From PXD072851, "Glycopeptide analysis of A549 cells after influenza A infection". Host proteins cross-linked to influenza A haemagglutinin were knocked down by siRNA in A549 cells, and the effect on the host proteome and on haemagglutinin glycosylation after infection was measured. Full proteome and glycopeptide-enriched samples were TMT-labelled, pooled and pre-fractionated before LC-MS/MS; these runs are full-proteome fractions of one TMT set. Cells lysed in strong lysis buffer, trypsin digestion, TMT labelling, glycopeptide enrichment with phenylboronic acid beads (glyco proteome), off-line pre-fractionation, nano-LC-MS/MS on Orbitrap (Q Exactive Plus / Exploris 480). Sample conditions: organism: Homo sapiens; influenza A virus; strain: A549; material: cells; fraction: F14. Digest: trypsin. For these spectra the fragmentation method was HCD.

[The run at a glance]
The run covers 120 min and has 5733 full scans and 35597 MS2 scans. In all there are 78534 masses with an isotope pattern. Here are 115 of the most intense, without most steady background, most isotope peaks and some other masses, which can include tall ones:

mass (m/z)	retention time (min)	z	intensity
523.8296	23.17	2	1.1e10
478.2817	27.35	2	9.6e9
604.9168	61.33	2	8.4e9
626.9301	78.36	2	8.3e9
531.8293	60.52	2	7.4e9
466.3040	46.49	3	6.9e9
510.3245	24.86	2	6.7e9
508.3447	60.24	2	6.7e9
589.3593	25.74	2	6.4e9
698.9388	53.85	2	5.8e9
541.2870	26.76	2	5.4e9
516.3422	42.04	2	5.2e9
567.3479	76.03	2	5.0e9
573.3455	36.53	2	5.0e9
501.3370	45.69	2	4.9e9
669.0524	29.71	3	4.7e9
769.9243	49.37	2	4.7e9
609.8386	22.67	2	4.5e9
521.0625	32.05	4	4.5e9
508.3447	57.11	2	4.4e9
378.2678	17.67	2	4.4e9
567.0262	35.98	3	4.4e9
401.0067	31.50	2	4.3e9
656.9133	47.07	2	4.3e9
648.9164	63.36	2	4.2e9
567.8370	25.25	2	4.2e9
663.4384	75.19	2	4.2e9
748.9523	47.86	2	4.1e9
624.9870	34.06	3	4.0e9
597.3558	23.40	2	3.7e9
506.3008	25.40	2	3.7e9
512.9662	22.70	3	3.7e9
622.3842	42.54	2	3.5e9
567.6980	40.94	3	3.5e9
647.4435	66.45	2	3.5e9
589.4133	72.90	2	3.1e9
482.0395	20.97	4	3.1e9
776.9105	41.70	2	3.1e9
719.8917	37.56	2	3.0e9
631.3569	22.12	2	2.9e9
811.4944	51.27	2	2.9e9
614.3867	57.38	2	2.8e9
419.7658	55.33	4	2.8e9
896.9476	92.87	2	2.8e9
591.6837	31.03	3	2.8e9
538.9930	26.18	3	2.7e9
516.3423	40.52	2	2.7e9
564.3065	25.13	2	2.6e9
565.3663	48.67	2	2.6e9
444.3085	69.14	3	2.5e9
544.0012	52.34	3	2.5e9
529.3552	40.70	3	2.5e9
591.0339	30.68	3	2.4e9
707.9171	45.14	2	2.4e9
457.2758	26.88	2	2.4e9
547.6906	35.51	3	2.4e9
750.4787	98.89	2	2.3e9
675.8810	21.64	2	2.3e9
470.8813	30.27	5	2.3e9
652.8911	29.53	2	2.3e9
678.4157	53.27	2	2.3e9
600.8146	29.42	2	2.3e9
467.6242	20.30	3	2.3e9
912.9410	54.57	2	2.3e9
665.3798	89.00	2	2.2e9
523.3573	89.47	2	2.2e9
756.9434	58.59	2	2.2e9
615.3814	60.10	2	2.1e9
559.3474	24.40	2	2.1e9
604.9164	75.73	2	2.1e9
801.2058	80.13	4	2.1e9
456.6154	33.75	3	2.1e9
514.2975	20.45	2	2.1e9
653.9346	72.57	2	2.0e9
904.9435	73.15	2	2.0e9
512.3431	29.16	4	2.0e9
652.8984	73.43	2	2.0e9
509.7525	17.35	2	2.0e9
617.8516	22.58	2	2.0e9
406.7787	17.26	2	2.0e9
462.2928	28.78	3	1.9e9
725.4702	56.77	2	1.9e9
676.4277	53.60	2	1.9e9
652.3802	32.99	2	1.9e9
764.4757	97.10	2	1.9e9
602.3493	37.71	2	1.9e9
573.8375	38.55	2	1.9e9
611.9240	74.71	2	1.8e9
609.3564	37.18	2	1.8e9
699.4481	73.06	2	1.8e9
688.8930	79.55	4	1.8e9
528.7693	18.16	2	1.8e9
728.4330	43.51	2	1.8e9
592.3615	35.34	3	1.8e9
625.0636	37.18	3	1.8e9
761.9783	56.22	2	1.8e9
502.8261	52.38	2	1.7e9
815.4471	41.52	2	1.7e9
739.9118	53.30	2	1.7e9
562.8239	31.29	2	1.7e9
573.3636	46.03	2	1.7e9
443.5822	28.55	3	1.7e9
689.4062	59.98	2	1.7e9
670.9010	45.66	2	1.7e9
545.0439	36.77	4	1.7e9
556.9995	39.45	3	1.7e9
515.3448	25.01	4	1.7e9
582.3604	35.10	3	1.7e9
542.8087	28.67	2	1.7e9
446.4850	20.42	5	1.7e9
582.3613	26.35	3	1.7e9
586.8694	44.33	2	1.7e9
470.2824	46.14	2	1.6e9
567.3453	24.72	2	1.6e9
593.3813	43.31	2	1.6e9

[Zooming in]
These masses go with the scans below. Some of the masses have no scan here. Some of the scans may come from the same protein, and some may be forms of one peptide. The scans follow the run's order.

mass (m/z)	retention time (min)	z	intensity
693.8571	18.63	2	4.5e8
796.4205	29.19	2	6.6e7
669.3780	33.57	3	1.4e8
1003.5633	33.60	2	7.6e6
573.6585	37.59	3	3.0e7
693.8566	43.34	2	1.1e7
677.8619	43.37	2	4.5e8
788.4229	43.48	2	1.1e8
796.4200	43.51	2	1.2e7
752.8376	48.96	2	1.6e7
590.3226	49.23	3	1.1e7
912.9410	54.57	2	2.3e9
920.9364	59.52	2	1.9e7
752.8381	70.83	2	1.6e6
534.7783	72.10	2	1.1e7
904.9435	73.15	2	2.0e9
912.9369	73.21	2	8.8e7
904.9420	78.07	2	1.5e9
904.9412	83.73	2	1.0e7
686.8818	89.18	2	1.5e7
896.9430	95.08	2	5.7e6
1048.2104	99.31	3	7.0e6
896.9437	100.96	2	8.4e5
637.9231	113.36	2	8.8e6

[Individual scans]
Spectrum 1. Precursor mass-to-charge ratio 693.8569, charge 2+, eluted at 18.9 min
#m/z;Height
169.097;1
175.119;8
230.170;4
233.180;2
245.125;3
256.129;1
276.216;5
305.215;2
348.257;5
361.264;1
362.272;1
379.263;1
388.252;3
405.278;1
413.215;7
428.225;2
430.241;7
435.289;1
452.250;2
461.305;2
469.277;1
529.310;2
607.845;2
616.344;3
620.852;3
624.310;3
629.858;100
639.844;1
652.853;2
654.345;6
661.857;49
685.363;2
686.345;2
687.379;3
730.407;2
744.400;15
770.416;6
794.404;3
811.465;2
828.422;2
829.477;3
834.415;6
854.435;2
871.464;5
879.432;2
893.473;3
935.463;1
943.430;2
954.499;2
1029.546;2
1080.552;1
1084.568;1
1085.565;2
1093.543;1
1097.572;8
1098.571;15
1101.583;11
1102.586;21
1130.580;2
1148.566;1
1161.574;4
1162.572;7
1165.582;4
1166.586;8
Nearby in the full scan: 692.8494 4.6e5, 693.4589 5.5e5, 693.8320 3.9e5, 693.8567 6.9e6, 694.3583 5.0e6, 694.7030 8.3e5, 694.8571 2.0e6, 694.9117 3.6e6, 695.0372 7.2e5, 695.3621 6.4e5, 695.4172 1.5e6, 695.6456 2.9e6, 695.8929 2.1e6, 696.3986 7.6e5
Proposed peptide: [TMTpro]-M[Oxidation]TM[Oxidation]ASVPASR - 90%
From: Non-structural protein 1 (NS1, A0A516TQ85, Influenza A virus)
What each peak is:
175.119: y1
430.241: y4
529.310: y5
616.344: y6
687.379: y7
834.415: y8
935.463: y9
452.250: b1
245.125: y2-NH3
413.215: y4-NH3
770.416: y8-CH4SO
871.464: y9-CH4SO
794.404: b5-CH4SO
893.473: b6-CH4SO
661.857: parent-CH4SO^2+
305.215: tag ion

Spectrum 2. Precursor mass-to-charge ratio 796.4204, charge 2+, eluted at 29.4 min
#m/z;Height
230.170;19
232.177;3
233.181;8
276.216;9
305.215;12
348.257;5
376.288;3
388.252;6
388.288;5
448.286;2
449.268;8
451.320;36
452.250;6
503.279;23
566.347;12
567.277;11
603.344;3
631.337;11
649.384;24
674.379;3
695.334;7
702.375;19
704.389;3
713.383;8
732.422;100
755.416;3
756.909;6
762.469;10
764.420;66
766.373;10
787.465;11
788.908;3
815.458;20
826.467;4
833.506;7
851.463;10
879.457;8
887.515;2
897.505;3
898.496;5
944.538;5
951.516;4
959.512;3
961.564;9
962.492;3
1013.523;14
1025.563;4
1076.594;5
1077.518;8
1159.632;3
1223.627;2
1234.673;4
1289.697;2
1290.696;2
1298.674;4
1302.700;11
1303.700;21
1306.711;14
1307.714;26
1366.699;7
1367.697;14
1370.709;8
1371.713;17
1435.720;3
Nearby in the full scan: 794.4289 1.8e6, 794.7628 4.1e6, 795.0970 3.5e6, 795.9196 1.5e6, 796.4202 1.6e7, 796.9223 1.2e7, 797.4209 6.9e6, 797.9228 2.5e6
Proposed peptide: [TMTpro]-M[Oxidation]DQAIM[Oxidation]DK[TMTpro] - 99%
From: Non-structural protein 1 (NS1, A0A516TQ85, Influenza A virus)
What each peak is:
451.320: y1
566.347: y2
713.383: y3
826.467: y4
897.505: y5
1025.563: y6
452.250: b1
567.277: b2
695.334: b3
766.373: b4
879.457: b5
649.384: y3-CH4SO
762.469: y4-CH4SO
833.506: y5-CH4SO
961.564: y6-CH4SO
1076.594: y7-CH4SO
503.279: b2-CH4SO
631.337: b3-CH4SO
702.375: b4-CH4SO
815.458: b5-CH4SO
962.492: b6-CH4SO
1077.518: b7-CH4SO
851.463: a5
764.420: parent-CH4SO^2+
305.215: tag ion

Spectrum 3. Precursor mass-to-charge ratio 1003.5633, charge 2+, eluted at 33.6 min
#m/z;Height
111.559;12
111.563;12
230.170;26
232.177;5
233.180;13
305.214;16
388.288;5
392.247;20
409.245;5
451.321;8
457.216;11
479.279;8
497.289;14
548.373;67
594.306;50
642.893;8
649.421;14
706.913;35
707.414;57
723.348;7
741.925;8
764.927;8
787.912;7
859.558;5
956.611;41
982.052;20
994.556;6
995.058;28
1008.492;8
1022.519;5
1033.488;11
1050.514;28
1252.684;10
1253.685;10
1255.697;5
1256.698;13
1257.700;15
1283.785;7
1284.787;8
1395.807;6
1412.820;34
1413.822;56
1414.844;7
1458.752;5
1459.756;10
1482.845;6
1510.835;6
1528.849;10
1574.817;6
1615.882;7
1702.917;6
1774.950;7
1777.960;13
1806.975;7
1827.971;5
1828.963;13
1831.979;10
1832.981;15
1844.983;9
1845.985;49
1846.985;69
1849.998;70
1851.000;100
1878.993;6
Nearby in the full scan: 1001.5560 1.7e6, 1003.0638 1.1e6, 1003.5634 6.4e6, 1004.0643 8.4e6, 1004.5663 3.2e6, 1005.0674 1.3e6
Proposed peptide: [TMTpro]-SSDENGRPPLTPK[TMTpro] - 99%
From: Non-structural protein 1 (NS1, A0A516TQ85, Influenza A virus) (or a close relative)
What each peak is:
451.321: y1
548.373: y2
649.421: y3
859.558: y5
956.611: y6
1283.785: y9
1412.820: y10
706.913: y10^2+
392.247: b1
479.279: b2
594.306: b3
723.348: b4
1050.514: b7
1458.752: b11
1033.488: b7-NH3
1022.519: a7
994.556: parent-H2O^2+
995.058: parent-NH3^2+
409.245: int PPLT
457.216: int ENGR
305.214: tag ion
707.414: y10^2+ isotope
1284.787: y9 isotope
1413.822: y10 isotope

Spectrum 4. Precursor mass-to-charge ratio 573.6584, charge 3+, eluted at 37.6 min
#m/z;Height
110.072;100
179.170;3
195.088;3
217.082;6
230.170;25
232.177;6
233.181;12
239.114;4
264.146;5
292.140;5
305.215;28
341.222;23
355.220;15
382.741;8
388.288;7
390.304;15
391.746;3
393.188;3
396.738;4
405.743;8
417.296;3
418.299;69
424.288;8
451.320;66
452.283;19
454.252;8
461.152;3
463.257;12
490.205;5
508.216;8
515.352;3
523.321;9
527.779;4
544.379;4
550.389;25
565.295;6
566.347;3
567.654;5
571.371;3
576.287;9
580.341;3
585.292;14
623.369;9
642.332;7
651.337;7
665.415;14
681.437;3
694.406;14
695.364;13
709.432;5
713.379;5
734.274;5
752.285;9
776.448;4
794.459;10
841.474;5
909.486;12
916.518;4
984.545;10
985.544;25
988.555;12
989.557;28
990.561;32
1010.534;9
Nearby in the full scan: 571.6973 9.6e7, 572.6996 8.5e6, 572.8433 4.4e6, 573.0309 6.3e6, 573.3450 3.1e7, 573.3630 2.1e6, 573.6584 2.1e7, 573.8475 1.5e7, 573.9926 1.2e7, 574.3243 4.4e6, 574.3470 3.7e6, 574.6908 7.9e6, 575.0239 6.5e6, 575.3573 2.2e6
Proposed peptide: [TMTpro]-LPGHTDEDVK[TMTpro] - 75% / [TMTpro]-IPGHTDEDVK[TMTpro] - 25%
The sequence fits with Ile and with Leu.
From: Non-structural protein 1 (NS1, A0A516TQ85, Influenza A virus)
What each peak is for the leading candidate:
451.320: y1
550.389: y2
665.415: y3
794.459: y4
909.486: y5
1010.534: y6
651.337: y9^2+
418.299: b1
515.352: b2
709.432: b4
355.220: b4^2+
405.743: b5^2+
463.257: b6^2+
527.779: b7^2+
585.292: b8^2+
776.448: y4-H2O
565.295: y7-H2O^2+
642.332: y9-H2O^2+
396.738: b5-H2O^2+
454.252: b6-H2O^2+
576.287: b8-H2O^2+
390.304: a1
544.379: a3
681.437: a4
567.654: parent-H2O^3+
195.088: int GH
217.082: int TD
239.114: int HT
292.140: int PGH
393.188: int PGHT
461.152: int TDED
508.216: int PGHTD
110.072: H immonium
305.215: tag ion

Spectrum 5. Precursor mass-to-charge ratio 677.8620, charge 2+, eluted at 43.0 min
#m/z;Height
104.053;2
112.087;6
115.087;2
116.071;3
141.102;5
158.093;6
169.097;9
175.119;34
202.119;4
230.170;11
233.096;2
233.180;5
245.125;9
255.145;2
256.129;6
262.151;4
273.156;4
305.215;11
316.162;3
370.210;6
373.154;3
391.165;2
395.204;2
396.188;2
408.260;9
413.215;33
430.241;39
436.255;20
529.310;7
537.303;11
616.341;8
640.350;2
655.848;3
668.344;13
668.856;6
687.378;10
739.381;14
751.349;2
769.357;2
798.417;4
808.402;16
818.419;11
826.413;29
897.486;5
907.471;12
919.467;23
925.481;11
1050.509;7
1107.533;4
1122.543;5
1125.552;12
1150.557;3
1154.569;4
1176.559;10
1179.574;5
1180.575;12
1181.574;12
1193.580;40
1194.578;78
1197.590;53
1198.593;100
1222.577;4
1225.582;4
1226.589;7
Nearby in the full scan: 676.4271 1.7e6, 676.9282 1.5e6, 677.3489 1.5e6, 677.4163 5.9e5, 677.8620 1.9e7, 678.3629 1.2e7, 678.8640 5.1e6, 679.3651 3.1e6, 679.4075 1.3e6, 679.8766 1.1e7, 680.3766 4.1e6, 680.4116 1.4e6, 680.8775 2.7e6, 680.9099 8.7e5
Against scan 1, this peptide measures about 31.99 Da lighter. The peaks in common include that scan's y1, y4, y5, y6 and y7.
Proposed peptide: [TMTpro]-MTMASVPASR - 99%
From: Non-structural protein 1 (NS1, A0A516TQ85, Influenza A virus)
What each peak is:
175.119: y1
262.151: y2
430.241: y4
529.310: y5
616.341: y6
687.378: y7
818.419: y8
919.467: y9
436.255: b1
537.303: b2
668.344: b3
739.381: b4
826.413: b5
925.481: b6
158.093: y1-NH3
245.125: y2-NH3
316.162: y3-NH3
413.215: y4-NH3
808.402: b5-H2O
907.471: b6-H2O
408.260: a1
640.350: a3
798.417: a5
897.486: a6
668.856: parent-H2O^2+
141.102: int PA-CO
169.097: int PA
233.096: int TM
256.129: int PAS
391.165: int TMAS
104.053: M immonium
112.087: R-NH3 immonium
305.215: tag ion

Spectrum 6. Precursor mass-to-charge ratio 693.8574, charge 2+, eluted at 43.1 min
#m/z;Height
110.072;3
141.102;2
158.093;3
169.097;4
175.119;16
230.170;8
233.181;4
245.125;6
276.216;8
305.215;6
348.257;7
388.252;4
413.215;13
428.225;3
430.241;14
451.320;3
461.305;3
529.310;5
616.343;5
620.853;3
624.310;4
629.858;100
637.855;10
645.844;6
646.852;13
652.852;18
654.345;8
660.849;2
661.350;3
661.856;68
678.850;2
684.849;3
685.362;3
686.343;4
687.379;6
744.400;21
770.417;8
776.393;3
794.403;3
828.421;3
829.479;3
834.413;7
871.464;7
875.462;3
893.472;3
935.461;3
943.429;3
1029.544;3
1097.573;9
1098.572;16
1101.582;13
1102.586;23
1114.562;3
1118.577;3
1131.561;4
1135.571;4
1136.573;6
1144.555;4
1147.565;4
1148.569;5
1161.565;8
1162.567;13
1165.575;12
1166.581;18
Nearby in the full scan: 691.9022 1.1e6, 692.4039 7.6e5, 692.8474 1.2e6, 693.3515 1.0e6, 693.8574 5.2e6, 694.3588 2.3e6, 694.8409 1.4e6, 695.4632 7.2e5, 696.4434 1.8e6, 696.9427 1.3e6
The same precursor as scan 1, but 24 min later. Recurring here: scan 1's y1, y4, y5, y6, y7, y8 and y9.
Proposed peptide: [TMTpro]-M[Oxidation]TM[Oxidation]ASVPASR - 90%
From: Non-structural protein 1 (NS1, A0A516TQ85, Influenza A virus)
What each peak is:
175.119: y1
430.241: y4
529.310: y5
616.343: y6
687.379: y7
834.413: y8
935.461: y9
158.093: y1-NH3
245.125: y2-NH3
413.215: y4-NH3
770.417: y8-CH4SO
871.464: y9-CH4SO
794.403: b5-CH4SO
893.472: b6-CH4SO
661.856: parent-CH4SO^2+
684.849: parent-H2O^2+
305.215: tag ion

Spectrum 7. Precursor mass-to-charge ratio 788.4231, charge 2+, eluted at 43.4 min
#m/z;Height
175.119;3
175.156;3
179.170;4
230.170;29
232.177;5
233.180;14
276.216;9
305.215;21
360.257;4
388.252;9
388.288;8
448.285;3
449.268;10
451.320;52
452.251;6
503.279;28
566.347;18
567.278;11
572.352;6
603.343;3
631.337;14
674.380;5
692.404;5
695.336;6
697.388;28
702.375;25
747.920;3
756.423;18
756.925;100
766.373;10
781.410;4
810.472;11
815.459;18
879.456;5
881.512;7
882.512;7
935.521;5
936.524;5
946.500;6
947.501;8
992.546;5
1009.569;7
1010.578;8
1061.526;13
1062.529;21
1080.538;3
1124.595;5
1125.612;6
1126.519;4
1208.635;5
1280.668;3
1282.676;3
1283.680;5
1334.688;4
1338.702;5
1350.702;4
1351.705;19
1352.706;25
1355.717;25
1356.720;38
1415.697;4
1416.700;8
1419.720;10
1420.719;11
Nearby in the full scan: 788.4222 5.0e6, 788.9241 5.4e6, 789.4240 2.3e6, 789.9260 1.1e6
Against scan 2, the neutral mass is about 15.99 Da lighter. Shared peaks include scan 2's b1, b2, b3, b4, b5, y1 and y2. Moved by the same mass: scan 2's y3 to 697.388, y4 to 810.472, y5 to 881.512, y6 to 1009.569.
Proposed peptide: [TMTpro]-M[Oxidation]DQAIMDK[TMTpro] - 99%
From: Non-structural protein 1 (NS1, A0A516TQ85, Influenza A virus)
What each peak is:
451.320: y1
566.347: y2
697.388: y3
810.472: y4
881.512: y5
1009.569: y6
1124.595: y7
452.251: b1
567.278: b2
695.336: b3
766.373: b4
879.456: b5
992.546: y6-NH3
503.279: b2-CH4SO
631.337: b3-CH4SO
702.375: b4-CH4SO
815.459: b5-CH4SO
946.500: b6-CH4SO
1061.526: b7-CH4SO
756.423: parent-CH4SO^2+
305.215: tag ion
882.512: y5 isotope
1010.578: y6 isotope

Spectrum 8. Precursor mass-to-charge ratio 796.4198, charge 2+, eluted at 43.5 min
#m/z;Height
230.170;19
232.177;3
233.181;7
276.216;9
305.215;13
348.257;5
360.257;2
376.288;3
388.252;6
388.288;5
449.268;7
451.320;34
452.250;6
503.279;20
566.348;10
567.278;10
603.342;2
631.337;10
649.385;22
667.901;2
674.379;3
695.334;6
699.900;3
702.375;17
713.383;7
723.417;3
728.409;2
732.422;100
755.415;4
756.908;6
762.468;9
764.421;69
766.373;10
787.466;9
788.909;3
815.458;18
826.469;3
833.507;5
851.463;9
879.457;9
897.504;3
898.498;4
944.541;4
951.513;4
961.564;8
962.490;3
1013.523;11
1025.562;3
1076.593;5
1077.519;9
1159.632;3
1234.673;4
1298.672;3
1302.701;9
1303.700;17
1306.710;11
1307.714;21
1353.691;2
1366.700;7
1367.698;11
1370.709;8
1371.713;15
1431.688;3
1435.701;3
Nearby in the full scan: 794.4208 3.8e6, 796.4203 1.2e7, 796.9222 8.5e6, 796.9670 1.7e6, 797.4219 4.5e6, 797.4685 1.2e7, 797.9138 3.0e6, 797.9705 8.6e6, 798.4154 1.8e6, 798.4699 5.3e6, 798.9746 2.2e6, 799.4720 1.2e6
The same precursor as scan 2, but 14 min later. Shared peaks include that scan's b4, b5, y1, y2, y3, y4, y5 and y6.
Proposed peptide: [TMTpro]-M[Oxidation]DQAIM[Oxidation]DK[TMTpro] - 99%
From: Non-structural protein 1 (NS1, A0A516TQ85, Influenza A virus)
What each peak is:
451.320: y1
566.348: y2
713.383: y3
826.469: y4
897.504: y5
1025.562: y6
452.250: b1
567.278: b2
695.334: b3
766.373: b4
879.457: b5
649.385: y3-CH4SO
762.468: y4-CH4SO
833.507: y5-CH4SO
961.564: y6-CH4SO
1076.593: y7-CH4SO
503.279: b2-CH4SO
631.337: b3-CH4SO
702.375: b4-CH4SO
815.458: b5-CH4SO
962.490: b6-CH4SO
1077.519: b7-CH4SO
851.463: a5
764.421: parent-CH4SO^2+
305.215: tag ion

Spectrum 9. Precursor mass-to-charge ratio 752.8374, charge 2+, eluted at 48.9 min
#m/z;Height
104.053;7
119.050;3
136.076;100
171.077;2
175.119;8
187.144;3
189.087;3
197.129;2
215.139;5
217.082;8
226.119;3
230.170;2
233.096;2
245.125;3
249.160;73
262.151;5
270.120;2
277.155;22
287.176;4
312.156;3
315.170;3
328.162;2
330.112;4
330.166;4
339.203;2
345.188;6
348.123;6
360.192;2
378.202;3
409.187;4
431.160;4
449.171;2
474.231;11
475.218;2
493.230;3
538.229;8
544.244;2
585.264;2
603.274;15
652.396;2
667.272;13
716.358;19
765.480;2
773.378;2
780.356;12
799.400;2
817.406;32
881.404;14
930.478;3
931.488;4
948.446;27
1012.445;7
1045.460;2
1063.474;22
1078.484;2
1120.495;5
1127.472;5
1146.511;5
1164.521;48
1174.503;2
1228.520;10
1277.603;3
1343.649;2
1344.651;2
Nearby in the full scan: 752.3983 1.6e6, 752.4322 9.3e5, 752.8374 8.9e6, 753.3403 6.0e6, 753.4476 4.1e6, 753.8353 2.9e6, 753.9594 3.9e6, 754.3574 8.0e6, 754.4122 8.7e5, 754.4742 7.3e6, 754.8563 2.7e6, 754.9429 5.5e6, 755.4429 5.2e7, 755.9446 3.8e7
Proposed peptide: YLTDMTLEEM[Oxidation]SR - 45% / YLTDMTIEEM[Oxidation]SR - 20% / YITDMTLEEM[Oxidation]SR - 20% / YITDMTIEEM[Oxidation]SR - 10%
The sequence fits with Ile and with Leu.
From: Non-structural protein 1 (NS1, A0A516TQ85, Influenza A virus)
What each peak is for the leading candidate:
175.119: y1
262.151: y2
409.187: y3
538.229: y4
667.272: y5
780.356: y6
881.404: y7
1012.445: y8
1127.472: y9
1228.520: y10
277.155: b2
378.202: b3
493.230: b4
245.125: y2-NH3
345.188: y3-CH4SO
474.231: y4-CH4SO
603.274: y5-CH4SO
716.358: y6-CH4SO
817.406: y7-CH4SO
948.446: y8-CH4SO
1063.474: y9-CH4SO
1164.521: y10-CH4SO
1277.603: y11-CH4SO
360.192: b3-H2O
475.218: b4-H2O
1078.484: b9-H2O
249.160: a2
187.144: int LT-CO
189.087: int TD-CO
197.129: int LT-H2O
215.139: int LT
217.082: int TD
233.096: int MT
312.156: int LTD-H2O
330.112: int TDM-H2O
330.166: int LTD
348.123: int TDM
449.171: int TDMT
104.053: M immonium
136.076: Y immonium

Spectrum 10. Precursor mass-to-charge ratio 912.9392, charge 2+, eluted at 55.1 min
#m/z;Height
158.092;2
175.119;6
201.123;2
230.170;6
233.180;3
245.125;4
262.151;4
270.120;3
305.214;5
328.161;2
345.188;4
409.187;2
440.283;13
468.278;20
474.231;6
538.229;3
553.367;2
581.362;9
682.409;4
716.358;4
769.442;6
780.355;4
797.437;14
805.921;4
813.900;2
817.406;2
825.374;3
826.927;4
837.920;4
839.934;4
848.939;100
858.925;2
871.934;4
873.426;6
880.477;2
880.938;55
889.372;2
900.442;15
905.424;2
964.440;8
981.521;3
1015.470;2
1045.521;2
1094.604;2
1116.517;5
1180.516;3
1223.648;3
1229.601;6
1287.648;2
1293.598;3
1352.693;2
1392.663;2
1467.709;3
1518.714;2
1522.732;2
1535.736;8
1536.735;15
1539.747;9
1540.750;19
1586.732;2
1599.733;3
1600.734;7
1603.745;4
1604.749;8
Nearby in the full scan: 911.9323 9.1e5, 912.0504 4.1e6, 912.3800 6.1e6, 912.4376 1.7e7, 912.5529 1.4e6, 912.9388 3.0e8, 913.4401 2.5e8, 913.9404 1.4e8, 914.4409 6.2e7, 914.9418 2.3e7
Proposed peptide: [TMTpro]-YLTDM[Oxidation]TLEEM[Oxidation]SR - 35% / [TMTpro]-YLTDM[Oxidation]TIEEM[Oxidation]SR - 35% / [TMTpro]-YITDM[Oxidation]TLEEM[Oxidation]SR - 20% / [TMTpro]-YITDM[Oxidation]TIEEM[Oxidation]SR - 10%
The sequence fits with Ile and with Leu.
From: Non-structural protein 1 (NS1, A0A516TQ85, Influenza A virus)
What each peak is for the leading candidate:
175.119: y1
262.151: y2
409.187: y3
538.229: y4
780.355: y6
468.278: b1
581.362: b2
682.409: b3
797.437: b4
1045.521: b6
1287.648: b8
158.092: y1-NH3
245.125: y2-NH3
345.188: y3-CH4SO
474.231: y4-CH4SO
716.358: y6-CH4SO
817.406: y7-CH4SO
964.440: y8-CH4SO
1180.516: y10-CH4SO
1293.598: y11-CH4SO
880.477: b5-CH4SO
981.521: b6-CH4SO
1094.604: b7-CH4SO
1223.648: b8-CH4SO
1352.693: b9-CH4SO
440.283: a1
553.367: a2
769.442: a4
880.938: parent-CH4SO^2+
305.214: tag ion

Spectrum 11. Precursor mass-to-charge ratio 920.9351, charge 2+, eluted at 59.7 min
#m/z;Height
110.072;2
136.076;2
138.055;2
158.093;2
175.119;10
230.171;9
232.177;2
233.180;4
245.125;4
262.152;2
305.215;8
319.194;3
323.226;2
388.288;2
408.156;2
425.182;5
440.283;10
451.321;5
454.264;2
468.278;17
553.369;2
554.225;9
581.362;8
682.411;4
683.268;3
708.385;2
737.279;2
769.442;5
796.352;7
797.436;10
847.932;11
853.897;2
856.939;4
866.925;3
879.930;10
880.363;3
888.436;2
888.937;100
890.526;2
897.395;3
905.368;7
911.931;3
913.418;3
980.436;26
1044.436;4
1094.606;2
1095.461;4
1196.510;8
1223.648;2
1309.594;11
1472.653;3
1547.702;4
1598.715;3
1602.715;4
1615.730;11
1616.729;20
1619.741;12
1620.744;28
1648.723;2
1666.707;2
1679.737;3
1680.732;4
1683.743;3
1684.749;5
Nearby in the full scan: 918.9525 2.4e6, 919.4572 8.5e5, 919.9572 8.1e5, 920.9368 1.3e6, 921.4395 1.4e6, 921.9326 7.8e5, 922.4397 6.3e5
Proposed peptide: [TMTpro]-YLTDM[Oxidation]TLEEM[Dioxidation]SR - 40% / [TMTpro]-YLTDM[Oxidation]TIEEM[Dioxidation]SR - 20% / [TMTpro]-YITDM[Oxidation]TLEEM[Dioxidation]SR - 20% / [TMTpro]-YITDM[Oxidation]TIEEM[Dioxidation]SR - 10%
The sequence fits with Ile and with Leu.
From: Non-structural protein 1 (NS1, A0A516TQ85, Influenza A virus)
What each peak is for the leading candidate:
175.119: y1
262.152: y2
425.182: y3
554.225: y4
683.268: y5
796.352: y6
897.395: y7
1044.436: y8
468.278: b1
581.362: b2
682.411: b3
797.436: b4
158.093: y1-NH3
245.125: y2-NH3
408.156: y3-NH3
980.436: y8-CH4SO
1095.461: y9-CH4SO
1196.510: y10-CH4SO
1309.594: y11-CH4SO
1094.606: b7-CH4SO
1223.648: b8-CH4SO
440.283: a1
553.369: a2
769.442: a4
888.937: parent-CH4SO^2+
911.931: parent-H2O^2+
136.076: Y immonium
305.215: tag ion

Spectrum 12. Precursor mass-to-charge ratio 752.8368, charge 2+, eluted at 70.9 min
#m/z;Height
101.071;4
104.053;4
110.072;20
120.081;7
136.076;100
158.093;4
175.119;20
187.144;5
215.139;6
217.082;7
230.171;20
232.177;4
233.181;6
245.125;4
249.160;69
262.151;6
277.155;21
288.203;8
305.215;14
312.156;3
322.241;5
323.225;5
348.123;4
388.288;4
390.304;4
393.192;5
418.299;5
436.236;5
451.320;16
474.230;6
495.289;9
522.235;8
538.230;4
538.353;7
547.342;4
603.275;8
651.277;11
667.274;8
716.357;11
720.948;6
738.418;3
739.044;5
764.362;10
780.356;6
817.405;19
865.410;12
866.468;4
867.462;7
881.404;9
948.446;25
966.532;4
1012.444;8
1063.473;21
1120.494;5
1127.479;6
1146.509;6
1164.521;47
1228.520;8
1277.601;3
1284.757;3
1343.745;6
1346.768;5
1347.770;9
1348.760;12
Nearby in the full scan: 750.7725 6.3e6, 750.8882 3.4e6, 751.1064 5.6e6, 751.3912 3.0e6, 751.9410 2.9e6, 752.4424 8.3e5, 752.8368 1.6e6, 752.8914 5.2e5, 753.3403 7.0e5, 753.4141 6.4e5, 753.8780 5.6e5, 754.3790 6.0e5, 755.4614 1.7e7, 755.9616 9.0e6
Proposed peptide: YLTDM[Oxidation]TLEEMSR - 45% / YLTDM[Oxidation]TIEEMSR - 20% / YITDM[Oxidation]TLEEMSR - 20% / YITDM[Oxidation]TIEEMSR - 10%
The sequence fits with Ile and with Leu.
From: Non-structural protein 1 (NS1, A0A516TQ85, Influenza A virus)
What each peak is for the leading candidate:
175.119: y1
262.151: y2
393.192: y3
522.235: y4
651.277: y5
764.362: y6
865.410: y7
1012.444: y8
1127.479: y9
1228.520: y10
277.155: b2
158.093: y1-NH3
245.125: y2-NH3
948.446: y8-CH4SO
1063.473: y9-CH4SO
1164.521: y10-CH4SO
1277.601: y11-CH4SO
249.160: a2
187.144: int LT-CO
215.139: int LT
217.082: int TD
348.123: int EMS
104.053: M immonium
136.076: Y immonium

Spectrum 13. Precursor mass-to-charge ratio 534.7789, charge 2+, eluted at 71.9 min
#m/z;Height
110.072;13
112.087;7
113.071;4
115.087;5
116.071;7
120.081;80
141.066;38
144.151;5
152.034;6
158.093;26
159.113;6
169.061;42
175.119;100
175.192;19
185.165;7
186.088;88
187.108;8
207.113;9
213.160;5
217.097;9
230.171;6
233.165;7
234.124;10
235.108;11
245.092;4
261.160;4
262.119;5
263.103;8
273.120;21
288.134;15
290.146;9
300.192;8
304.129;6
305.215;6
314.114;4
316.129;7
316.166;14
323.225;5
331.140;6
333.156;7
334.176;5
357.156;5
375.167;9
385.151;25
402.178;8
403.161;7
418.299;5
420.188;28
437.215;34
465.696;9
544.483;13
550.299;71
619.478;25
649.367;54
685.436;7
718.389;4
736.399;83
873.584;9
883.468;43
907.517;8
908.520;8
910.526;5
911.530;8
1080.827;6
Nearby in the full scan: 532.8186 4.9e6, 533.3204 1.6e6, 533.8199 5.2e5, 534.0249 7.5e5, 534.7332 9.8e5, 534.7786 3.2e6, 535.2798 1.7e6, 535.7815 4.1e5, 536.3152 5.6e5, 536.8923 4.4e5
Proposed peptide: ANFSVIFDR - 70% / ANFSVLFDR - 30%
The sequence fits with Ile and with Leu.
From: Non-structural protein 1 (NS1, A0A516TQ85, Influenza A virus)
What each peak is for the leading candidate:
175.119: y1
290.146: y2
437.215: y3
550.299: y4
649.367: y5
736.399: y6
883.468: y7
186.088: b2
333.156: b3
420.188: b4
273.120: y2-NH3
718.389: y6-H2O
169.061: b2-NH3
316.129: b3-NH3
402.178: b4-H2O
403.161: b4-NH3
158.093: a2
159.113: int SV-CO
185.165: int VI-CO
187.108: int SV
207.113: int FS-CO
213.160: int VI
217.097: int FS-H2O
233.165: int IF-CO
234.124: int NF-CO
235.108: int FS
261.160: int IF
262.119: int NF
263.103: int FD
300.192: int SVI
316.166: int FSV-H2O
334.176: int FSV
112.087: R-NH3 immonium
120.081: F immonium

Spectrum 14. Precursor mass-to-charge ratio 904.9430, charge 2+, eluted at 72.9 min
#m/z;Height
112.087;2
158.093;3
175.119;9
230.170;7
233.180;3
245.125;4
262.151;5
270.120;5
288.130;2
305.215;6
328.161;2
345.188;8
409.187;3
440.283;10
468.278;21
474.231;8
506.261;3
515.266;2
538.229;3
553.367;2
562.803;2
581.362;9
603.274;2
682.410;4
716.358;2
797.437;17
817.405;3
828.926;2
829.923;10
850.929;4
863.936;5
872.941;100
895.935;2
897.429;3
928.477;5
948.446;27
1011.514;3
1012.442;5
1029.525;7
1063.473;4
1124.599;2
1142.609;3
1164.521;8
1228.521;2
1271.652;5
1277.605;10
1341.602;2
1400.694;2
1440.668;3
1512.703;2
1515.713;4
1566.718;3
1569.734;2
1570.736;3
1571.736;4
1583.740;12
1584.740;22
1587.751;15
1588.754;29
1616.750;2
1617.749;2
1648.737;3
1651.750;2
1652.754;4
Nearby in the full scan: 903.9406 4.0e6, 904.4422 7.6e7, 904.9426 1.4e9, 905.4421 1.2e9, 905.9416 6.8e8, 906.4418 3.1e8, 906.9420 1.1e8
Proposed peptide: [TMTpro]-YLTDMTLEEM[Oxidation]SR - 35% / [TMTpro]-YLTDMTIEEM[Oxidation]SR - 35% / [TMTpro]-YITDMTLEEM[Oxidation]SR - 20% / [TMTpro]-YITDMTIEEM[Oxidation]SR - 10%
The sequence fits with Ile and with Leu.
From: Non-structural protein 1 (NS1, A0A516TQ85, Influenza A virus)
What each peak is for the leading candidate:
175.119: y1
262.151: y2
409.187: y3
538.229: y4
1012.442: y8
1228.521: y10
1341.602: y11
468.278: b1
581.362: b2
682.410: b3
797.437: b4
928.477: b5
1029.525: b6
1142.609: b7
1271.652: b8
1400.694: b9
158.093: y1-NH3
245.125: y2-NH3
345.188: y3-CH4SO
474.231: y4-CH4SO
603.274: y5-CH4SO
716.358: y6-CH4SO
817.405: y7-CH4SO
948.446: y8-CH4SO
1063.473: y9-CH4SO
1164.521: y10-CH4SO
1277.605: y11-CH4SO
1011.514: b6-H2O
1124.599: b7-H2O
1616.750: b11-H2O
440.283: a1
553.367: a2
872.941: parent-CH4SO^2+
895.935: parent-H2O^2+
112.087: R-NH3 immonium
305.215: tag ion
1617.749: b11-H2O isotope

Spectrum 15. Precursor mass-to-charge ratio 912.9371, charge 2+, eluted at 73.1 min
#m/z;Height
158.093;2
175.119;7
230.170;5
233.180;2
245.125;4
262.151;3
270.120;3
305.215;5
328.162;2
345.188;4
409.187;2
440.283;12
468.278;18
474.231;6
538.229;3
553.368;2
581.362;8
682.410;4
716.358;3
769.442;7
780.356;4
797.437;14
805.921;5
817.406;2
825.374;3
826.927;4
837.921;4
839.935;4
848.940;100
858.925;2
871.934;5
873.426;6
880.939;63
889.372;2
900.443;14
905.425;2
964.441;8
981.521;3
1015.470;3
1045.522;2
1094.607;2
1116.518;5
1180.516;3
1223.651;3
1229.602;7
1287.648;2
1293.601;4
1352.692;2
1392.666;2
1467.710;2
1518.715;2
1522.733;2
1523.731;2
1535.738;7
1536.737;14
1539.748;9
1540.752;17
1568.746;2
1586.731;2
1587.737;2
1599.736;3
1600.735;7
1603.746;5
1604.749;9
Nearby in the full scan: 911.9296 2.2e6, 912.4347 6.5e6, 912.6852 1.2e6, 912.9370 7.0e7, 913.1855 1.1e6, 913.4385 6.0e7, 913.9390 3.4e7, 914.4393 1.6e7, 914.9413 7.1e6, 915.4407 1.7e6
Proposed peptide: [TMTpro]-YLTDM[Oxidation]TLEEM[Oxidation]SR - 35% / [TMTpro]-YLTDM[Oxidation]TIEEM[Oxidation]SR - 35% / [TMTpro]-YITDM[Oxidation]TLEEM[Oxidation]SR - 20% / [TMTpro]-YITDM[Oxidation]TIEEM[Oxidation]SR - 10%
The sequence fits with Ile and with Leu.
From: Non-structural protein 1 (NS1, A0A516TQ85, Influenza A virus)
What each peak is for the leading candidate:
175.119: y1
262.151: y2
409.187: y3
538.229: y4
780.356: y6
468.278: b1
581.362: b2
682.410: b3
797.437: b4
1045.522: b6
1287.648: b8
158.093: y1-NH3
245.125: y2-NH3
345.188: y3-CH4SO
474.231: y4-CH4SO
716.358: y6-CH4SO
817.406: y7-CH4SO
964.441: y8-CH4SO
1180.516: y10-CH4SO
1293.601: y11-CH4SO
981.521: b6-CH4SO
1094.607: b7-CH4SO
1223.651: b8-CH4SO
1352.692: b9-CH4SO
440.283: a1
553.368: a2
769.442: a4
880.939: parent-CH4SO^2+
305.215: tag ion

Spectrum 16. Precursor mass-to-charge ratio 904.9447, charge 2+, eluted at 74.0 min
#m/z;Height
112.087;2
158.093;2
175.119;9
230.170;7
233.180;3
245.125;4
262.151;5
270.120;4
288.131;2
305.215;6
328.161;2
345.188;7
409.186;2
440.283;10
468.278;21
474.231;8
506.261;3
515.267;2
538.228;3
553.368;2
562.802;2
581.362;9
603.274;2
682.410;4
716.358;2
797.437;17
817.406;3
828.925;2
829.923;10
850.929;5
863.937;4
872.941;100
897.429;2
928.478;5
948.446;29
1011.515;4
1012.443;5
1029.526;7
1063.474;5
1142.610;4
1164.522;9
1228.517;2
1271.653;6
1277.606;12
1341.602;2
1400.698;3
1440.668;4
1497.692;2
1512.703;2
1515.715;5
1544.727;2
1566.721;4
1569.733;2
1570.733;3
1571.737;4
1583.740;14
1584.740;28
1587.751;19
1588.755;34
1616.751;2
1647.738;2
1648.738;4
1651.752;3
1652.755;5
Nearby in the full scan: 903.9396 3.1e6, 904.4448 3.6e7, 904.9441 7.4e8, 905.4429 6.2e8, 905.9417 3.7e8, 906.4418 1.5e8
Proposed peptide: [TMTpro]-YLTDMTLEEM[Oxidation]SR - 35% / [TMTpro]-YLTDMTIEEM[Oxidation]SR - 35% / [TMTpro]-YITDMTLEEM[Oxidation]SR - 20% / [TMTpro]-YITDMTIEEM[Oxidation]SR - 10%
The sequence fits with Ile and with Leu.
From: Non-structural protein 1 (NS1, A0A516TQ85, Influenza A virus)
What each peak is for the leading candidate:
175.119: y1
262.151: y2
409.186: y3
538.228: y4
1012.443: y8
1228.517: y10
1341.602: y11
468.278: b1
581.362: b2
682.410: b3
797.437: b4
928.478: b5
1029.526: b6
1142.610: b7
1271.653: b8
1400.698: b9
158.093: y1-NH3
245.125: y2-NH3
345.188: y3-CH4SO
474.231: y4-CH4SO
603.274: y5-CH4SO
716.358: y6-CH4SO
817.406: y7-CH4SO
948.446: y8-CH4SO
1063.474: y9-CH4SO
1164.522: y10-CH4SO
1277.606: y11-CH4SO
1011.515: b6-H2O
1616.751: b11-H2O
440.283: a1
553.368: a2
872.941: parent-CH4SO^2+
112.087: R-NH3 immonium
305.215: tag ion

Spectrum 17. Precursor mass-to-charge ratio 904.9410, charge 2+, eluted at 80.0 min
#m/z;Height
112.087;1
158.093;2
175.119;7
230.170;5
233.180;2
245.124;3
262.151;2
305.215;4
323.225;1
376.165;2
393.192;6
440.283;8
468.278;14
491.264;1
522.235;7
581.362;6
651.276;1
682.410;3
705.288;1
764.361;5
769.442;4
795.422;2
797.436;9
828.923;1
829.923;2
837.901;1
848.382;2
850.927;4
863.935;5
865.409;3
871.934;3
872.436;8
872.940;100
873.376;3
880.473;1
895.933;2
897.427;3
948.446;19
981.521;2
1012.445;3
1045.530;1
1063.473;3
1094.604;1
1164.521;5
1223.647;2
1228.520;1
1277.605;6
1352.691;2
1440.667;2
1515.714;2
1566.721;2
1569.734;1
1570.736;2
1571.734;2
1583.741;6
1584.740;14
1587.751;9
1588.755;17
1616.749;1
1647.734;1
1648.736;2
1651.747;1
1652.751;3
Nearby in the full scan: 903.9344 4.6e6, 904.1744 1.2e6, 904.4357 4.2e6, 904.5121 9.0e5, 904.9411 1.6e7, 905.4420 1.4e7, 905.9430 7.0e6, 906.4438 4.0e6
Proposed peptide: [TMTpro]-YLTDM[Oxidation]TLEEMSR - 35% / [TMTpro]-YLTDM[Oxidation]TIEEMSR - 35% / [TMTpro]-YITDM[Oxidation]TLEEMSR - 20% / [TMTpro]-YITDM[Oxidation]TIEEMSR - 10%
The sequence fits with Ile and with Leu.
From: Non-structural protein 1 (NS1, A0A516TQ85, Influenza A virus)
What each peak is for the leading candidate:
175.119: y1
262.151: y2
393.192: y3
522.235: y4
651.276: y5
764.361: y6
865.409: y7
1012.445: y8
1228.520: y10
468.278: b1
581.362: b2
682.410: b3
797.436: b4
1045.530: b6
158.093: y1-NH3
245.124: y2-NH3
376.165: y3-NH3
848.382: y7-NH3
948.446: y8-CH4SO
1063.473: y9-CH4SO
1164.521: y10-CH4SO
1277.605: y11-CH4SO
880.473: b5-CH4SO
981.521: b6-CH4SO
1094.604: b7-CH4SO
1223.647: b8-CH4SO
1352.691: b9-CH4SO
1616.749: b11-H2O
440.283: a1
769.442: a4
872.940: parent-CH4SO^2+
895.933: parent-H2O^2+
112.087: R-NH3 immonium
305.215: tag ion

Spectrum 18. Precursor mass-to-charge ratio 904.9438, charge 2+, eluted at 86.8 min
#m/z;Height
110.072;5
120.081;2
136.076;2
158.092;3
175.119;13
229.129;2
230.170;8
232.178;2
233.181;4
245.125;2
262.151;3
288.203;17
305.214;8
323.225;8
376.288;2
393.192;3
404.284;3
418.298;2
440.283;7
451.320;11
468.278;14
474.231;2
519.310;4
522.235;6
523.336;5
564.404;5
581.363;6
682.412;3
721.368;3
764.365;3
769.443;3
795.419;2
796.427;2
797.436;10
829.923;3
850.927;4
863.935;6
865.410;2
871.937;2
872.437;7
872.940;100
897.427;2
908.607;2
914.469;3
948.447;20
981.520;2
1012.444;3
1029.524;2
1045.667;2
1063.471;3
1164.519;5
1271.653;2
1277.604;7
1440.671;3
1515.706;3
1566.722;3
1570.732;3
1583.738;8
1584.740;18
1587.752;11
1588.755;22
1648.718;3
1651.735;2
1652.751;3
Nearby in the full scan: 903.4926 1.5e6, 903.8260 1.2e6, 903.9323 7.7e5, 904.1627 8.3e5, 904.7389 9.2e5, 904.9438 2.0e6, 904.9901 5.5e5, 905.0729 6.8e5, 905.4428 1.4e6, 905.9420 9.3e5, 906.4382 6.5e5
Proposed peptide: [TMTpro]-YLTDM[Oxidation]TLEEMSR - 45% / [TMTpro]-YLTDM[Oxidation]TIEEMSR - 20% / [TMTpro]-YITDM[Oxidation]TLEEMSR - 20% / [TMTpro]-YITDM[Oxidation]TIEEMSR - 10%
The sequence fits with Ile and with Leu.
From: Non-structural protein 1 (NS1, A0A516TQ85, Influenza A virus)
What each peak is for the leading candidate:
175.119: y1
262.151: y2
393.192: y3
522.235: y4
764.365: y6
865.410: y7
1012.444: y8
468.278: b1
581.363: b2
682.412: b3
797.436: b4
158.092: y1-NH3
245.125: y2-NH3
948.447: y8-CH4SO
1063.471: y9-CH4SO
1164.519: y10-CH4SO
1277.604: y11-CH4SO
981.520: b6-CH4SO
440.283: a1
769.443: a4
872.940: parent-CH4SO^2+
136.076: Y immonium
305.214: tag ion

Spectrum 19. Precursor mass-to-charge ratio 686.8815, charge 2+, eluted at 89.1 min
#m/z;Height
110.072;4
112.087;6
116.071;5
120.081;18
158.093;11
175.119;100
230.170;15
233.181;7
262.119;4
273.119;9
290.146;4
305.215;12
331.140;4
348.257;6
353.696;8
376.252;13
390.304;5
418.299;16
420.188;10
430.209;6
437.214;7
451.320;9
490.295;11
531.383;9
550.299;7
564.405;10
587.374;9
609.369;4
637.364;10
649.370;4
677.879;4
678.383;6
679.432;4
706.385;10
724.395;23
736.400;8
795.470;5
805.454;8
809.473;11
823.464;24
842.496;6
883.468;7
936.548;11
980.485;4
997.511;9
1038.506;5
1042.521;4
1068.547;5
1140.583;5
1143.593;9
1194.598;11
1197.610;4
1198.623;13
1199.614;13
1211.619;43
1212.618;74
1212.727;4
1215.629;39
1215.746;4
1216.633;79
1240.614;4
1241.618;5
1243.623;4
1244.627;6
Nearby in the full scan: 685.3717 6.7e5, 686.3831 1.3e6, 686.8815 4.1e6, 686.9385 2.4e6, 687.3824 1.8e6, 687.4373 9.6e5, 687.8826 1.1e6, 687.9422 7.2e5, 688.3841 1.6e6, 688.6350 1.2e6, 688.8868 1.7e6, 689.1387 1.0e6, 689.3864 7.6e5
Proposed peptide: [TMTpro]-ANFSVIFDR - 65% / [TMTpro]-ANFSVLFDR - 35%
The sequence fits with Ile and with Leu.
From: Non-structural protein 1 (NS1, A0A516TQ85, Influenza A virus)
What each peak is for the leading candidate:
175.119: y1
290.146: y2
437.214: y3
550.299: y4
649.370: y5
736.400: y6
883.468: y7
997.511: y8
376.252: b1
490.295: b2
637.364: b3
724.395: b4
823.464: b5
936.548: b6
158.093: y1-NH3
273.119: y2-NH3
420.188: y3-NH3
980.485: y8-NH3
706.385: b4-H2O
805.454: b5-H2O
348.257: a1
609.369: a3
795.470: a5
677.879: parent-H2O^2+
262.119: int NF
112.087: R-NH3 immonium
120.081: F immonium
305.215: tag ion
678.383: parent-H2O^2+ isotope

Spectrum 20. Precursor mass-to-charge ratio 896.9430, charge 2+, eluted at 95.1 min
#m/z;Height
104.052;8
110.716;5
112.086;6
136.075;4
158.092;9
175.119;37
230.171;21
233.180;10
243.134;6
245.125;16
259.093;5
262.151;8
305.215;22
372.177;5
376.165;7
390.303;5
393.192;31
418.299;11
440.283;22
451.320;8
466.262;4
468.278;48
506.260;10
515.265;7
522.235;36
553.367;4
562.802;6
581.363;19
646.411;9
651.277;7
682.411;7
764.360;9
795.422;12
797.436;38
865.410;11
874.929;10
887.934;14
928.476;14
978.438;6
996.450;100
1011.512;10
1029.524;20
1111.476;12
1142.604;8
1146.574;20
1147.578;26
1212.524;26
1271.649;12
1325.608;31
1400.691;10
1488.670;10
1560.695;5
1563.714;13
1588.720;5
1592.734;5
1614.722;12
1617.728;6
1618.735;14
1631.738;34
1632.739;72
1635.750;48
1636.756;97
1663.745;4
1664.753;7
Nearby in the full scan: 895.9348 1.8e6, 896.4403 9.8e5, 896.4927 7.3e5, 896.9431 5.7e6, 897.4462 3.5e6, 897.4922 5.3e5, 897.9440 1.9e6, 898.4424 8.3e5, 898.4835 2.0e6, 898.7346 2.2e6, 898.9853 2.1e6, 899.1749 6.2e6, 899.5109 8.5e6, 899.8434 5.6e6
Proposed peptide: [TMTpro]-YLTDMTLEEMSR - 35% / [TMTpro]-YLTDMTIEEMSR - 35% / [TMTpro]-YITDMTLEEMSR - 20% / [TMTpro]-YITDMTIEEMSR - 10%
The sequence fits with Ile and with Leu.
From: Non-structural protein 1 (NS1, A0A516TQ85, Influenza A virus)
What each peak is for the leading candidate:
175.119: y1
262.151: y2
393.192: y3
522.235: y4
651.277: y5
764.360: y6
865.410: y7
996.450: y8
1111.476: y9
1212.524: y10
1325.608: y11
468.278: b1
581.363: b2
682.411: b3
797.436: b4
928.476: b5
1029.524: b6
1142.604: b7
1271.649: b8
1400.691: b9
158.092: y1-NH3
245.125: y2-NH3
376.165: y3-NH3
978.438: y8-H2O
1011.512: b6-H2O
440.283: a1
553.367: a2
887.934: parent-H2O^2+
243.134: int LE
259.093: int EE
372.177: int LEE
104.052: M immonium
112.086: R-NH3 immonium
136.075: Y immonium
305.215: tag ion

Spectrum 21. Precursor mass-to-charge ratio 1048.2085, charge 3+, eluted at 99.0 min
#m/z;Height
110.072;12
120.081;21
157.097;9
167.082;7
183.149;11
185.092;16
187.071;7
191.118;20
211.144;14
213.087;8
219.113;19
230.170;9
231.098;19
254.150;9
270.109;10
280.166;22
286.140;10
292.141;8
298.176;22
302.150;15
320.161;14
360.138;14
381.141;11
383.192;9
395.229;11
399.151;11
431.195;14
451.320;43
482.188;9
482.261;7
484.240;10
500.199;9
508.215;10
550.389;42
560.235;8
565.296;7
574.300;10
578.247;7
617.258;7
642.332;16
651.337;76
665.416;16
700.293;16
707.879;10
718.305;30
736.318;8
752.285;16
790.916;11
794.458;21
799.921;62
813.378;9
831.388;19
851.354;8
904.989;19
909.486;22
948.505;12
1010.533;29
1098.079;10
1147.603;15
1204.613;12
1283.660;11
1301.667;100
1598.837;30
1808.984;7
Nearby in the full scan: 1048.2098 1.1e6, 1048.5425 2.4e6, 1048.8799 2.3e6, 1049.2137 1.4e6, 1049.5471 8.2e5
Proposed peptide: AFTEEGTIVGEISPLPSLPGHTDEDVK[TMTpro] - 99%
From: Non-structural protein 1 (NS1, A0A516TQ85, Influenza A virus)
What each peak is:
451.320: y1
550.389: y2
665.416: y3
794.458: y4
909.486: y5
1010.533: y6
1147.603: y7
574.300: y7^2+
1204.613: y8
1301.667: y9
651.337: y9^2+
707.879: y10^2+
1598.837: y12
799.921: y12^2+
1808.984: y14
904.989: y14^2+
948.505: y15^2+
1098.079: y18^2+
219.113: b2
320.161: b3
578.247: b5
736.318: b7
565.296: y7-H2O^2+
1283.660: y9-H2O
642.332: y9-H2O^2+
790.916: y12-H2O^2+
302.150: b3-H2O
431.195: b4-H2O
560.235: b5-H2O
617.258: b6-H2O
718.305: b7-H2O
831.388: b8-H2O
191.118: a2
157.097: int VG
167.082: int SP-H2O
183.149: int PL-CO
185.092: int SP
187.071: int EG
211.144: int PL
213.087: int TE-H2O
231.098: int TE
280.166: int ISP-H2O
286.140: int VGE
292.141: int PGH
298.176: int ISP
360.138: int TEE
395.229: int SPLP
508.215: int PGHTD
110.072: H immonium
120.081: F immonium

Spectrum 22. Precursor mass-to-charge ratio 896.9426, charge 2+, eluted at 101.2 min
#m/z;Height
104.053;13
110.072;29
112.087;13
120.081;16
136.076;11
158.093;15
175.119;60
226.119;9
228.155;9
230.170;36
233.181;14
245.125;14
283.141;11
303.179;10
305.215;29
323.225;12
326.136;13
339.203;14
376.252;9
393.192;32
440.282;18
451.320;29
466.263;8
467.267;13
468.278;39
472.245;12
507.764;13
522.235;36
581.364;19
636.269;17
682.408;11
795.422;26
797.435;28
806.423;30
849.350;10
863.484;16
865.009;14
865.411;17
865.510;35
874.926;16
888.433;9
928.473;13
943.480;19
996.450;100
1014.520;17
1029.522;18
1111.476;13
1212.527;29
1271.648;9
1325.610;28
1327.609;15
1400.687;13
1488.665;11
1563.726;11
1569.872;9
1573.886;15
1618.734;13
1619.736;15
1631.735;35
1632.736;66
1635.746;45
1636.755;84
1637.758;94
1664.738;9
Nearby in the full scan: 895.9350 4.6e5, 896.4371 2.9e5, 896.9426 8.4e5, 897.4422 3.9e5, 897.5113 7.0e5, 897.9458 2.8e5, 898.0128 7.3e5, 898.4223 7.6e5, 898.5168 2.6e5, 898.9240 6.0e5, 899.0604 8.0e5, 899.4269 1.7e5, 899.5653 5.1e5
Proposed peptide: [TMTpro]-YLTDMTLEEMSR - 35% / [TMTpro]-YLTDMTIEEMSR - 35% / [TMTpro]-YITDMTLEEMSR - 20% / [TMTpro]-YITDMTIEEMSR - 10%
The sequence fits with Ile and with Leu.
From: Non-structural protein 1 (NS1, A0A516TQ85, Influenza A virus)
What each peak is for the leading candidate:
175.119: y1
393.192: y3
522.235: y4
865.411: y7
996.450: y8
1111.476: y9
1212.527: y10
1325.610: y11
468.278: b1
581.364: b2
682.408: b3
797.435: b4
928.473: b5
1029.522: b6
1271.648: b8
1400.687: b9
158.093: y1-NH3
245.125: y2-NH3
440.282: a1
888.433: parent-NH3^2+
104.053: M immonium
112.087: R-NH3 immonium
136.076: Y immonium
305.215: tag ion

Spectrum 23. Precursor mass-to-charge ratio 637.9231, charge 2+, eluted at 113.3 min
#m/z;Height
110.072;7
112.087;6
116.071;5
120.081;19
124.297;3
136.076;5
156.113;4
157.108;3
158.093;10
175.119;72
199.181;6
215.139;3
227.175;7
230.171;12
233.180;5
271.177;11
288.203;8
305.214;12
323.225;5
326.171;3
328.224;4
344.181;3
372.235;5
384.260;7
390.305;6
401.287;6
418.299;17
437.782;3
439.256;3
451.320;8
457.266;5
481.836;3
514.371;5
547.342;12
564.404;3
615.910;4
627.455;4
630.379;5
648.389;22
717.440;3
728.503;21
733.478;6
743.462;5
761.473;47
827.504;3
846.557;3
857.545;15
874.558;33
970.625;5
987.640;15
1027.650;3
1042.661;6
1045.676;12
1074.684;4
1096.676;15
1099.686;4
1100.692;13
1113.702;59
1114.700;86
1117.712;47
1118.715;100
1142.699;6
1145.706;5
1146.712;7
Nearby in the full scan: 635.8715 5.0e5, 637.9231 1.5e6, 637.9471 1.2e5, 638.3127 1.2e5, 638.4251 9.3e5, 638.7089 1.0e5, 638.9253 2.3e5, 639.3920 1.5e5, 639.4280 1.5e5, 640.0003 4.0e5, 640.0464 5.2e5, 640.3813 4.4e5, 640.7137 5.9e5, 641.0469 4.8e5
Proposed peptide: [TMTpro]-LETLILLR - 35% / [TMTpro]-IETLILLR - 20% / [TMTpro]-LETLILIR - 20% / [TMTpro]-LETIILLR - 10%
The sequence fits with Ile and with Leu.
From: Non-structural protein 1 (NS1, A0A516TQ85, Influenza A virus)
What each peak is for the leading candidate:
175.119: y1
288.203: y2
401.287: y3
514.371: y4
627.455: y5
728.503: y6
857.545: y7
418.299: b1
547.342: b2
648.389: b3
761.473: b4
874.558: b5
987.640: b6
157.108: y1-H2O
158.093: y1-NH3
271.177: y2-NH3
384.260: y3-NH3
630.379: b3-H2O
743.462: b4-H2O
390.305: a1
733.478: a4
846.557: a5
326.171: int ETL-H2O
328.224: int TLI
344.181: int ETL
457.266: int ETLI
112.087: R-NH3 immonium
305.214: tag ion

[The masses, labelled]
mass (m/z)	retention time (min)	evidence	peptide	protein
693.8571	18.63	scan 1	[TMTpro]-M[Oxidation]TM[Oxidation]ASVPASR	NS1
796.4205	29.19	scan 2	[TMTpro]-M[Oxidation]DQAIM[Oxidation]DK[TMTpro]	NS1
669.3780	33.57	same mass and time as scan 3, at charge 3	[TMTpro]-SSDENGRPPLTPK[TMTpro]	NS1 (or a close relative)
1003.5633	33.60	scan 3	[TMTpro]-SSDENGRPPLTPK[TMTpro]	NS1 (or a close relative)
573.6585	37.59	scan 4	[TMTpro]-LPGHTDEDVK[TMTpro] (I or L uncertain)	NS1
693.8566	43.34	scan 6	[TMTpro]-M[Oxidation]TM[Oxidation]ASVPASR	NS1
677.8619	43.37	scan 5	[TMTpro]-MTMASVPASR	NS1
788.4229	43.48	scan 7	[TMTpro]-M[Oxidation]DQAIMDK[TMTpro]	NS1
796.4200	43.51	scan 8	[TMTpro]-M[Oxidation]DQAIM[Oxidation]DK[TMTpro]	NS1
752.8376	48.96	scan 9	YLTDMTLEEM[Oxidation]SR (I or L uncertain)	NS1
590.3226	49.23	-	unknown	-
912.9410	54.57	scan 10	[TMTpro]-YLTDM[Oxidation]TLEEM[Oxidation]SR (I or L uncertain)	NS1
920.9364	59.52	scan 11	[TMTpro]-YLTDM[Oxidation]TLEEM[Dioxidation]SR (I or L uncertain)	NS1
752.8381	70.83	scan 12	YLTDM[Oxidation]TLEEMSR (I or L uncertain)	NS1
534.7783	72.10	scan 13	ANFSVIFDR (I or L uncertain)	NS1
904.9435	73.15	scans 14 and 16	[TMTpro]-YLTDMTLEEM[Oxidation]SR (I or L uncertain)	NS1
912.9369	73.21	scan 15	[TMTpro]-YLTDM[Oxidation]TLEEM[Oxidation]SR (I or L uncertain)	NS1
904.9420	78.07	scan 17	[TMTpro]-YLTDM[Oxidation]TLEEMSR (I or L uncertain)	NS1
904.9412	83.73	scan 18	[TMTpro]-YLTDM[Oxidation]TLEEMSR (I or L uncertain)	NS1
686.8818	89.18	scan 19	[TMTpro]-ANFSVIFDR (I or L uncertain)	NS1
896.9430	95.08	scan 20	[TMTpro]-YLTDMTLEEMSR (I or L uncertain)	NS1
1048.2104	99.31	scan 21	AFTEEGTIVGEISPLPSLPGHTDEDVK[TMTpro]	NS1
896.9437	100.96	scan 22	[TMTpro]-YLTDMTLEEMSR (I or L uncertain)	NS1
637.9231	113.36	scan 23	[TMTpro]-LETLILLR (I or L uncertain)	NS1

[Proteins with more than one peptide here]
- Scans 1, 2, 3, 4, 5, 6, 7, 8, 9, 10, 11, 12, 13, 14, 15, 16, 17, 18, 19, 20, 21, 22 and 23: 8 peptides of Non-structural protein 1 (NS1, A0A516TQ85, Influenza A virus). These scans cover residues 79-100, 119-126, 132-175 and 205-217 of its 230 residues. 1 of the peptides could also come from a close relative.